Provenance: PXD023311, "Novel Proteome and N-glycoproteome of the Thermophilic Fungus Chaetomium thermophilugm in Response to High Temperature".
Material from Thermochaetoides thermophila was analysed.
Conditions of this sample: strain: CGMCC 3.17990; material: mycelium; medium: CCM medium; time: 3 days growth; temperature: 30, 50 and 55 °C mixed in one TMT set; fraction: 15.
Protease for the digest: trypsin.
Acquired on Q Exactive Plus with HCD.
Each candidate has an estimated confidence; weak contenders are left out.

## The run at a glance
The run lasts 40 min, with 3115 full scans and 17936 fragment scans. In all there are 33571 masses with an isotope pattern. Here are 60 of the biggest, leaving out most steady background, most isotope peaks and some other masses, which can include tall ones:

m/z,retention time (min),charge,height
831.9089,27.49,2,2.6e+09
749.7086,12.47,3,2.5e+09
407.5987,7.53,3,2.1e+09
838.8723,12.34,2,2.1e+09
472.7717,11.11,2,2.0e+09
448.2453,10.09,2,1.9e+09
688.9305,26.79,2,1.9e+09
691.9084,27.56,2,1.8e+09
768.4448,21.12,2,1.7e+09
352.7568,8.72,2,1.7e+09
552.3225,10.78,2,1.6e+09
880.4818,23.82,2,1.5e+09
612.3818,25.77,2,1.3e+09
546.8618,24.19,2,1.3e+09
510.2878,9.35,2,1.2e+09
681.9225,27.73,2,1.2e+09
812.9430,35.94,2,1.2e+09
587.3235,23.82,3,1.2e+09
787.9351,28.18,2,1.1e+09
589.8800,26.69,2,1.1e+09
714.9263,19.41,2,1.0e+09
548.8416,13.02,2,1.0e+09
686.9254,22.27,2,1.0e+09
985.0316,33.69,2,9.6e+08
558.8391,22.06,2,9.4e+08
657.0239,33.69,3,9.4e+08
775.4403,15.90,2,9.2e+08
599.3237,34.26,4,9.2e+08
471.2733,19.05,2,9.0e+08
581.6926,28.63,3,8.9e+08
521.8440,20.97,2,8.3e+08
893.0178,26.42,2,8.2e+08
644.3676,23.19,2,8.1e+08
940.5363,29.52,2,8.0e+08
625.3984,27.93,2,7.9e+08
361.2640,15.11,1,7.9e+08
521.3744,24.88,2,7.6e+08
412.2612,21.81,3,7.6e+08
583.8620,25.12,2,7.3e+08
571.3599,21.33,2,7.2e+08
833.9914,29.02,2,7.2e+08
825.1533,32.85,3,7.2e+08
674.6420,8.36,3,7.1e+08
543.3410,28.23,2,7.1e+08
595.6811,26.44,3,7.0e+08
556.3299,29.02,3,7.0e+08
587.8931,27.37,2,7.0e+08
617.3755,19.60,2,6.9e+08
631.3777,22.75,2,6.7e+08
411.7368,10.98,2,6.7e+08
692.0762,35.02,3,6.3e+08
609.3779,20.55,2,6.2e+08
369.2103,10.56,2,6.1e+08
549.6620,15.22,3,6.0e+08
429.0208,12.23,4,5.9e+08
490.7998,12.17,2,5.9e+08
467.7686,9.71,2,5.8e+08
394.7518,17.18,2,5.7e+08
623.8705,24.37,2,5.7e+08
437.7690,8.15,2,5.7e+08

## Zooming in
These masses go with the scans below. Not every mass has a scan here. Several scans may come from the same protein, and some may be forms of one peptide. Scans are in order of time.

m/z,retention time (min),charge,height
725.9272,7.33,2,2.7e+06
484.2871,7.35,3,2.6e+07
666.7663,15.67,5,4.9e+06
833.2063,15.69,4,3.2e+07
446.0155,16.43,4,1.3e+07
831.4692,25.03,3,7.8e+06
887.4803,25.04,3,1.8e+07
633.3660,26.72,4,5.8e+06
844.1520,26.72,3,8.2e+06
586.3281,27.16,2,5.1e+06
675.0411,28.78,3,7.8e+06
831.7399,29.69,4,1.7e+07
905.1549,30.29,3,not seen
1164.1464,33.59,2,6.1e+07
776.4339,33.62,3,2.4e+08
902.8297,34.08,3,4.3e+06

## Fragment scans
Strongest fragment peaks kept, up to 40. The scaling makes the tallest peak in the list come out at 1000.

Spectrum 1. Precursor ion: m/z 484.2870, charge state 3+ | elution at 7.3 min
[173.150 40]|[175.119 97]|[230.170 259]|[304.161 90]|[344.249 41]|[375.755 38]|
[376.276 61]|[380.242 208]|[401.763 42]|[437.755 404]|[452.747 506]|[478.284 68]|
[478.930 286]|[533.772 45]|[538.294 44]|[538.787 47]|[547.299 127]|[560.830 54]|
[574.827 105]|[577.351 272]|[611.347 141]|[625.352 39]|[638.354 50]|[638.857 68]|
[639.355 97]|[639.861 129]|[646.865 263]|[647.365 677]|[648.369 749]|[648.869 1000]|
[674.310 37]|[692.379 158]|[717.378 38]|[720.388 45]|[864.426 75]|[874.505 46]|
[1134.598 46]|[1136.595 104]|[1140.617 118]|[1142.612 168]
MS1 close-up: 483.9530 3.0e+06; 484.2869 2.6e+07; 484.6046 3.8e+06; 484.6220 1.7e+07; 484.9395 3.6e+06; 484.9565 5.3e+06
Annotated peaks:
376.276	y1 +K(+229.16)
577.351	y3 +SN
692.379	y4 +D
864.426	y6 +GD
380.242	b3²⁺ +(+229.16)-K(+229.16)GD
874.505	b4 +D
437.755	b4²⁺
538.294	b6²⁺ +SN
478.284	precursor-H2O³⁺
230.170	intact tag
ID: (+229.16)-K(+229.16)GDDSNK(+229.16)
Confidence in the match: 98%
Source protein: Putative bifunctional purine biosynthetic protein (CTHT_0070180, G0SHI9, Chaetomium thermophilum)

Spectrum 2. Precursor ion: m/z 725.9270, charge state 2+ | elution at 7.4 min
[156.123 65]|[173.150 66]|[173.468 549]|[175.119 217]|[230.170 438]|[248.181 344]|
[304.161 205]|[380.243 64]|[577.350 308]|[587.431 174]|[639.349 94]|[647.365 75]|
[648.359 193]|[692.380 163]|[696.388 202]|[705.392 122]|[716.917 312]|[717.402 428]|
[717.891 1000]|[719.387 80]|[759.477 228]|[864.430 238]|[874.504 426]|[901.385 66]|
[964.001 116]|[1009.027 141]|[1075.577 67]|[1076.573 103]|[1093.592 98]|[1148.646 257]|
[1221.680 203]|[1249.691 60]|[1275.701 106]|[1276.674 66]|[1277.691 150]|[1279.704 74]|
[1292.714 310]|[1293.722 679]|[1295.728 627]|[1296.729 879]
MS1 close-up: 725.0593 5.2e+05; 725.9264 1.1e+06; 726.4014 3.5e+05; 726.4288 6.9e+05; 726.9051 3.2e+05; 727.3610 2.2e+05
The same neutral mass as scan 1, at another charge and at about the same time. Recurring here: scan 1's b4, y3, y4 and y6.
Annotated peaks:
577.350	y3 +SNK(+229.16)
692.380	y4 +D
864.430	y6 +GD
587.431	b1 +(+229.16)-K(+229.16)
759.477	b3 +GD
874.504	b4 +D
1075.577	b6 +SN
716.917	precursor-H2O²⁺
230.170	intact tag
ID: (+229.16)-K(+229.16)GDDSNK(+229.16)
Confidence in the match: 90%
Source protein: Putative bifunctional purine biosynthetic protein (CTHT_0070180, G0SHI9, Chaetomium thermophilum)

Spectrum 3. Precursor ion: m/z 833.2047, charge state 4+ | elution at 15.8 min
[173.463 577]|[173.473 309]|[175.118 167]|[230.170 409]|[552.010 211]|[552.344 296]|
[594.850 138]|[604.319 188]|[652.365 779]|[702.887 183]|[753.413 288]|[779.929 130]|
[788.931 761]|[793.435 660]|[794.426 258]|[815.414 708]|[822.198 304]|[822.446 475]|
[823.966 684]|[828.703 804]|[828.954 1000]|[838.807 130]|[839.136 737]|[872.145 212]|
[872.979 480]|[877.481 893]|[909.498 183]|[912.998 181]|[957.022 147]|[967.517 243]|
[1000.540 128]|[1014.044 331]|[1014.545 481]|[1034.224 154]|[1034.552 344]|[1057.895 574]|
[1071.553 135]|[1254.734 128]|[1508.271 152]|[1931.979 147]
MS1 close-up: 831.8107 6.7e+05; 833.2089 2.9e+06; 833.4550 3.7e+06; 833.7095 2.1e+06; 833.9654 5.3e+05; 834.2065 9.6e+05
Annotated peaks:
175.118	y1 +R
604.319	y6
815.414	y8 +PN
793.435	y14²⁺
828.954	y15²⁺ +A
877.481	y16²⁺ +P
912.998	y17²⁺ +A
1014.044	y19²⁺ +TT
1071.553	y20²⁺ +D
967.517	y25³⁺
1000.540	y26³⁺ +V
594.850	b7²⁺
652.365	b8²⁺ +D
702.887	b9²⁺ +T
753.413	b10²⁺ +T
788.931	b11²⁺ +A
872.979	b13²⁺ +PA
957.022	b15²⁺ +PA
839.136	b19³⁺
909.498	b21³⁺ +PN
779.929	b11-H2O²⁺
828.703	precursor-H2O⁴⁺
230.170	intact tag
1014.545	y19²⁺ 13C
ID: (+229.16)-TVSAENK(+229.16)DTTAPAPAASSK(+229.16)PNPFGGAR
Confidence in the match: 99%
Source protein: Translation initiation factor 4B-like protein (CTHT_0026950, G0S6U9, Chaetomium thermophilum)

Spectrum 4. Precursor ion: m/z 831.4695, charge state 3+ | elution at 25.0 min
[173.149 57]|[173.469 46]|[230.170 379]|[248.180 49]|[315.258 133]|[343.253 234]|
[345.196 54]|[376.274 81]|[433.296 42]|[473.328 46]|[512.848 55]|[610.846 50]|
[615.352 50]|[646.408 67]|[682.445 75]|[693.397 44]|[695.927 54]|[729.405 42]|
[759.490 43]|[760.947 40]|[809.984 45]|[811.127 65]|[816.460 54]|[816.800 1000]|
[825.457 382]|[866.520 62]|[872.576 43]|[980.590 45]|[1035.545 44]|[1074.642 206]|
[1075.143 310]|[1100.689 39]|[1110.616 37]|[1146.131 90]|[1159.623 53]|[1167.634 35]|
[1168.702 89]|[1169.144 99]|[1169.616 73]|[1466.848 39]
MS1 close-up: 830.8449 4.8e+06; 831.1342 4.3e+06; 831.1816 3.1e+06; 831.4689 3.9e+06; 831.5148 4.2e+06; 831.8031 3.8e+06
Annotated peaks: none made
ID: unknown

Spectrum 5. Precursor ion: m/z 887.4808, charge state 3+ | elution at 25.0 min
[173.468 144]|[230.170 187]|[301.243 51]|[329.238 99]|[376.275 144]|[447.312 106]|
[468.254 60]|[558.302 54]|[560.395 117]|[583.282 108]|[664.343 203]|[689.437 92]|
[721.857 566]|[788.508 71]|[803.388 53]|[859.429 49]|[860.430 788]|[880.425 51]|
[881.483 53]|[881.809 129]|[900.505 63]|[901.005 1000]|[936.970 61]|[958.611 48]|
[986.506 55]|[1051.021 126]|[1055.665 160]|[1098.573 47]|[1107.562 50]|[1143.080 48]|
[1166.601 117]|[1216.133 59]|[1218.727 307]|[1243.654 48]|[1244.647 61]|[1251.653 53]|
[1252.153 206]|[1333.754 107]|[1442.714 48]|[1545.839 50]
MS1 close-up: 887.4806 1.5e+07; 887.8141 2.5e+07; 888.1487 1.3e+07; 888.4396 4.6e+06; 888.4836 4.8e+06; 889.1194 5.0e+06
Annotated peaks:
376.275	y1 +K(+229.16)
447.312	y2 +A
560.395	y3 +L
689.437	y4 +E
788.508	y5 +V
958.611	y7 +GL
1055.665	y8 +P
1218.727	y9 +Y
1333.754	y10 +D
1545.839	y12 +PD
901.005	y14²⁺ +VR
1166.601	y19²⁺
329.238	b1 +(+229.16)-V
860.430	b6
558.302	b8²⁺ +VR
664.343	b10²⁺ +PD
1442.714	b11 +D
721.857	b11²⁺
803.388	b12²⁺ +Y
880.425	b14²⁺ +PG
936.970	b15²⁺ +L
986.506	b16²⁺ +V
1051.021	b17²⁺ +E
1107.562	b18²⁺ +L
1143.080	b19²⁺ +A
1098.573	b8-NH3
301.243	a1
881.483	precursor-H2O³⁺
881.809	precursor-NH3³⁺
468.254	int. DVRP
230.170	intact tag
ID: (+229.16)-VSNNTDVRPDDYPGLVELAK(+229.16)
Confidence in the match: 99%
Source protein: Putative bifunctional purine biosynthetic protein (CTHT_0070180, G0SHI9, Chaetomium thermophilum)

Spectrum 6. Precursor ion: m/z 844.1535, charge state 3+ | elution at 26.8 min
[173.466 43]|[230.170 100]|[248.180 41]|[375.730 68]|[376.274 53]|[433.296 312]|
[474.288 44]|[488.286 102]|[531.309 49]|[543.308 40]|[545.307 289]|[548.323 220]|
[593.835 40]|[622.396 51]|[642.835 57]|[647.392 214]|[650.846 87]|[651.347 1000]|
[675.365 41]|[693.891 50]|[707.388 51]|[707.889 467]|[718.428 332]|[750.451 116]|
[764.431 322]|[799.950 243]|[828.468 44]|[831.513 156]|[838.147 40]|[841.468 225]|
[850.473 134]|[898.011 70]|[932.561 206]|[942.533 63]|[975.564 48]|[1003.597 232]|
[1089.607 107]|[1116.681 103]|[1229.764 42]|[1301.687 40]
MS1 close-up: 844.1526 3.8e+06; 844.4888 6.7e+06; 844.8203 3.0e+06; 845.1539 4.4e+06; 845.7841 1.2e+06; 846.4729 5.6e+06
Annotated peaks:
376.274	y1 +K(+229.16)
433.296	y2 +G
548.323	y3 +D
647.392	y4 +V
718.428	y5 +A
831.513	y6 +L
932.561	y7 +T
1003.597	y8 +A
1116.681	y9 +I
1229.764	y10 +I
230.170	intact tag
ID: (+229.16)-ARYQPQNPDIIATLAVDGK(+229.16) as its M+2 isotope
Confidence in the match: 85%
Source protein: Histone-binding protein RBBP4-like N-terminal domain-containing protein (CTHT_0028490, G0S7Q9, Chaetomium thermophilum)

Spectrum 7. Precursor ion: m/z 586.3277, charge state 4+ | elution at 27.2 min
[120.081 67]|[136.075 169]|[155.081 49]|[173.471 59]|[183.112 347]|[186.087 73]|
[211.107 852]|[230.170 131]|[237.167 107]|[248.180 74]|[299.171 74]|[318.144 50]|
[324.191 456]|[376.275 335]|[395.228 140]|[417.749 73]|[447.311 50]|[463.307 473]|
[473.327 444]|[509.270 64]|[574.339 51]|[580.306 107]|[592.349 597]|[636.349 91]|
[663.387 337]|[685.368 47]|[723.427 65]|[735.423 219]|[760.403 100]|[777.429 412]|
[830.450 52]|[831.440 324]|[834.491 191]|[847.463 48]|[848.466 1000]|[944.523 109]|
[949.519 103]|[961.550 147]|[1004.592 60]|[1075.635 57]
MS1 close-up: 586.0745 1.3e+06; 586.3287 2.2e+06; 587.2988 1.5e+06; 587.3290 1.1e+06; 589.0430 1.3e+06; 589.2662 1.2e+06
Annotated peaks:
376.275	y1 +K(+229.16)
473.327	y2 +P
237.167	y2²⁺
723.427	y4 +SY
949.519	y6 +PE
636.349	b4
735.423	b5 +V
834.491	b6 +V
1004.592	b8 +VA
1075.635	b9 +A
318.144	int. PGY
120.081	imm(F)
136.075	imm(Y)
230.170	intact tag
ID: (+229.16)-FSATVVVAAPGYPESYPK(+229.16) as its M+1 isotope
Confidence in the match: 99%
Source protein: Putative bifunctional purine biosynthetic protein (CTHT_0070180, G0SHI9, Chaetomium thermophilum)

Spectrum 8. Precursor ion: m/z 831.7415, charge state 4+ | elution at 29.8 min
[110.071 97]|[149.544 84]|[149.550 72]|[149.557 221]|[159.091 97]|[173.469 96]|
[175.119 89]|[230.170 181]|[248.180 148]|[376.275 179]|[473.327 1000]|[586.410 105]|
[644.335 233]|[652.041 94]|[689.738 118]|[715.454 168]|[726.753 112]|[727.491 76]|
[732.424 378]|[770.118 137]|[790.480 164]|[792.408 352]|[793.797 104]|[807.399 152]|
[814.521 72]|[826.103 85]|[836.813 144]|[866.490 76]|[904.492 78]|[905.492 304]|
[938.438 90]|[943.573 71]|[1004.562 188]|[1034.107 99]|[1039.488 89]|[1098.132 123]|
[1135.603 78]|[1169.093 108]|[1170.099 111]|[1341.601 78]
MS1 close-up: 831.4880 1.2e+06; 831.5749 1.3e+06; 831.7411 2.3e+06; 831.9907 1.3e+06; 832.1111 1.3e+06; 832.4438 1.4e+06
Annotated peaks:
376.275	y1 +K(+229.16)
473.327	y2 +P
586.410	y3 +I
715.454	y4 +E
814.521	y5 +V
943.573	y6 +E
727.491	b5
790.480	b11²⁺
652.041	b14³⁺ +PNY
1034.107	b15²⁺ +L
689.738	b15³⁺
1098.132	b16²⁺ +Q
732.424	b16³⁺
770.118	b17³⁺ +I
793.797	b18³⁺ +A
836.813	b19³⁺ +E
110.071	imm(H)
230.170	intact tag
ID: (+229.16)-LLIGTHTAEGK(+229.16)PNYLQIAEVEIPK(+229.16) as its M+2 isotope
Confidence in the match: 99%
Source protein: Histone-binding protein RBBP4-like N-terminal domain-containing protein (CTHT_0028490, G0S7Q9, Chaetomium thermophilum)

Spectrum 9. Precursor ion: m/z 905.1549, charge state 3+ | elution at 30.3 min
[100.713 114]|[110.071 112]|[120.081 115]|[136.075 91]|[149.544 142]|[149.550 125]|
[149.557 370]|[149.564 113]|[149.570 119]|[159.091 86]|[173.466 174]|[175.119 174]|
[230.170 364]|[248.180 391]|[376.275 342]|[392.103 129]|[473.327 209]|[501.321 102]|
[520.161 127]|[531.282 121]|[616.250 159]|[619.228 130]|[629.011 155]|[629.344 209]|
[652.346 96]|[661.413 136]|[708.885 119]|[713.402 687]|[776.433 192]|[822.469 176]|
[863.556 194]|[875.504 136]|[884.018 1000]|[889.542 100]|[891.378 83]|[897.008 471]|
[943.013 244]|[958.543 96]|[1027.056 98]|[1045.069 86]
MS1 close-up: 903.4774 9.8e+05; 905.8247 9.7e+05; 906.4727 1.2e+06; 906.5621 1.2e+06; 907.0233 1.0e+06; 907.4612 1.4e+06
Annotated peaks:
376.275	y1 +K(+229.16)
661.413	y4 +GEV
501.321	b3 +(+229.16)-SAI
713.402	b5 +PD
531.282	b8²⁺ +PHN
652.346	b10²⁺ +IE
708.885	b11²⁺ +L
473.327	a3
110.071	imm(H)
136.075	imm(Y)
230.170	intact tag
ID: (+229.16)-SAIPDPHNIELYLM(+15.99)VNGEVK(+229.16)
Confidence in the match: 80%
Source protein: Fumarylacetoacetase-like C-terminal domain-containing protein (CTHT_0056680, G0SCC0, Chaetomium thermophilum), if the peptide is right

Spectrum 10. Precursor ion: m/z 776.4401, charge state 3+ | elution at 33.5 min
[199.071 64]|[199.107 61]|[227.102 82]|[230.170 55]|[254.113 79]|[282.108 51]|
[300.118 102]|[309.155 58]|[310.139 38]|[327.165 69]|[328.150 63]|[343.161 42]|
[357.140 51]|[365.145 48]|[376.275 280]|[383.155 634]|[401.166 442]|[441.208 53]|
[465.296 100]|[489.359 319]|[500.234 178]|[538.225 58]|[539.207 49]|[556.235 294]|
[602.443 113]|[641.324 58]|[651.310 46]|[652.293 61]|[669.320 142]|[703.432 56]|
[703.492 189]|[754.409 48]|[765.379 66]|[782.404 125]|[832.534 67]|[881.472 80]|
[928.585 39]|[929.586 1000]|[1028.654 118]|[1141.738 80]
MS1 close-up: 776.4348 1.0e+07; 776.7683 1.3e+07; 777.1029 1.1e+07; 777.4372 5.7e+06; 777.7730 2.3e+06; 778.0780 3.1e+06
Annotated peaks:
376.275	y1 +K(+229.16)
489.359	y2 +L
602.443	y3 +L
703.492	y4 +T
832.534	y5 +E
929.586	y6 +P
465.296	y6²⁺
1028.654	y7 +V
1141.738	y8 +L
199.071	b2-H2O
300.118	b3-H2O
401.166	b4-H2O
500.234	b5-H2O
199.107	int. PT
227.102	int. PE
309.155	int. PTQ-H2O
310.139	int. PET-H2O
327.165	int. PTQ
328.150	int. PET
343.161	int. NDI
441.208	int. PTQN
556.235	int. PTQND
669.320	int. PTQNDI
230.170	intact tag
ID: (+42.01)-SSTTVPTQNDILVPETLLK(+229.16)
Confidence in the match: 90%
Source protein: 60S ribosomal protein l7-like protein (CTHT_0071220, G0SFL0, Chaetomium thermophilum)

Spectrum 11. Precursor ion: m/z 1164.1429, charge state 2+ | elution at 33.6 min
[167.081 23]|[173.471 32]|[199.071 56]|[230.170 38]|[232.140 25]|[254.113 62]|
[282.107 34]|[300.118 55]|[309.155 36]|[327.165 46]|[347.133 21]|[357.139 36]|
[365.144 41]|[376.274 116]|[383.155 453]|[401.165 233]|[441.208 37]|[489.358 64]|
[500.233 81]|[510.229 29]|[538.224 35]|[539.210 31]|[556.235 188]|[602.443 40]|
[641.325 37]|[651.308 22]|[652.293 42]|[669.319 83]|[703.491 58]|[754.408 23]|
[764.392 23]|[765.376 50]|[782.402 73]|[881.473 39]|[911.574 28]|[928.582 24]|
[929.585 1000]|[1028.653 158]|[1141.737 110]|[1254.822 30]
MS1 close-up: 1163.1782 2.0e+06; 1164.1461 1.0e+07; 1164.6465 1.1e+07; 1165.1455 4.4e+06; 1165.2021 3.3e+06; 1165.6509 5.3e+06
The same neutral mass as scan 10, at another charge and at about the same time. Recurring here: that scan's y1, y2, y3, y4, y6, y7 and y8.
Annotated peaks:
376.274	y1 +K(+229.16)
489.358	y2 +L
602.443	y3 +L
703.491	y4 +T
929.585	y6 +PE
1028.653	y7 +V
1141.737	y8 +L
1254.822	y9 +I
911.574	y6-H2O
199.071	b2-H2O
300.118	b3-H2O
401.165	b4-H2O
500.233	b5-H2O
309.155	int. PTQ-H2O
327.165	int. PTQ
441.208	int. PTQN
556.235	int. PTQND
669.319	int. PTQNDI
230.170	intact tag
ID: (+42.01)-SSTTVPTQNDILVPETLLK(+229.16)
Confidence in the match: 90%
Source protein: 60S ribosomal protein l7-like protein (CTHT_0071220, G0SFL0, Chaetomium thermophilum)

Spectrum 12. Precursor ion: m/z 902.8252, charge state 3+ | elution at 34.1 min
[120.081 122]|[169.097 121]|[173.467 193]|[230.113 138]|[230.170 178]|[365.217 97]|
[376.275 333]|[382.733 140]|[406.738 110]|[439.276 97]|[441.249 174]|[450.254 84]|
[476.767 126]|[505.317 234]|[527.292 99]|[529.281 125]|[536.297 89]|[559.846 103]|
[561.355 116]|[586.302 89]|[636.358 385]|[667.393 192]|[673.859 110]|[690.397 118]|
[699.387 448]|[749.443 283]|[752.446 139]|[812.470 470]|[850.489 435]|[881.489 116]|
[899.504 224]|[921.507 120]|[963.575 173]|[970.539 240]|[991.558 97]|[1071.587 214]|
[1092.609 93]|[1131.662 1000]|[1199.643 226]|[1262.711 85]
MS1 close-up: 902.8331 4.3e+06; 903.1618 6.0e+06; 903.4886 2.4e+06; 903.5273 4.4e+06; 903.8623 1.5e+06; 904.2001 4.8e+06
Annotated peaks: none made
ID: no peptide assigned
A peptide near this m/z would explain some peaks: (+229.16)-AQVVHLLQSAGLGLTSTLEGAGK(+229.16) (3+, m/z 903.53): y1 376.275, y4 561.355, y5 690.397, y8 991.558, y9 1092.609, y11 1262.711

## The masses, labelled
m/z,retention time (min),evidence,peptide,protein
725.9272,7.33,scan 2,(+229.16)-K(+229.16)GDDSNK(+229.16),Putative bifunctional purine biosynthetic protein (G0SHI9)
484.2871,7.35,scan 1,(+229.16)-K(+229.16)GDDSNK(+229.16),Putative bifunctional purine biosynthetic protein (G0SHI9)
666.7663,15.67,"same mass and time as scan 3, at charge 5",(+229.16)-TVSAENK(+229.16)DTTAPAPAASSK(+229.16)PNPFGGAR,Translation initiation factor 4B-like protein (G0S6U9)
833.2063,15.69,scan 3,(+229.16)-TVSAENK(+229.16)DTTAPAPAASSK(+229.16)PNPFGGAR,Translation initiation factor 4B-like protein (G0S6U9)
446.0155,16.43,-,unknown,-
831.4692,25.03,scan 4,unknown,-
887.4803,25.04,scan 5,(+229.16)-VSNNTDVRPDDYPGLVELAK(+229.16),Putative bifunctional purine biosynthetic protein (G0SHI9)
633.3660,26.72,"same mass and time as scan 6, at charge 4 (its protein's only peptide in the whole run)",(+229.16)-ARYQPQNPDIIATLAVDGK(+229.16) as its M+2 isotope,Histone-binding protein RBBP4-like N-terminal domain-containing protein (G0S7Q9) (rests on one peptide)
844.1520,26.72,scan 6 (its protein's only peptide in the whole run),(+229.16)-ARYQPQNPDIIATLAVDGK(+229.16) as its M+2 isotope,Histone-binding protein RBBP4-like N-terminal domain-containing protein (G0S7Q9) (rests on one peptide)
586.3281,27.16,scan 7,(+229.16)-FSATVVVAAPGYPESYPK(+229.16) as its M+1 isotope,Putative bifunctional purine biosynthetic protein (G0SHI9)
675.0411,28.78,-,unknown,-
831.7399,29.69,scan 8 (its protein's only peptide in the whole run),(+229.16)-LLIGTHTAEGK(+229.16)PNYLQIAEVEIPK(+229.16) as its M+2 isotope,Histone-binding protein RBBP4-like N-terminal domain-containing protein (G0S7Q9) (rests on one peptide)
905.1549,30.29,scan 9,(+229.16)-SAIPDPHNIELYLM(+15.99)VNGEVK(+229.16) (uncertain),"Fumarylacetoacetase-like C-terminal domain-containing protein (G0SCC0), if the peptide is right"
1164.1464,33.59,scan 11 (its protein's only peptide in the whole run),(+42.01)-SSTTVPTQNDILVPETLLK(+229.16),60S ribosomal protein l7-like protein (G0SFL0) (rests on one peptide)
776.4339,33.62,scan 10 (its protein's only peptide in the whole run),(+42.01)-SSTTVPTQNDILVPETLLK(+229.16),60S ribosomal protein l7-like protein (G0SFL0) (rests on one peptide)
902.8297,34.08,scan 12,unknown,-

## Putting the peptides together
- Scans 1, 2, 5 and 7: 3 peptides of Putative bifunctional purine biosynthetic protein (CTHT_0070180, G0SHI9, Chaetomium thermophilum). These scans cover residues 45-64, 335-352 and 428-434 of its 786 residues.
- Scans 6 and 8: 2 peptides of Histone-binding protein RBBP4-like N-terminal domain-containing protein (CTHT_0028490, G0S7Q9, Chaetomium thermophilum). These scans cover residues 76-99 and 147-165 of its 439 residues.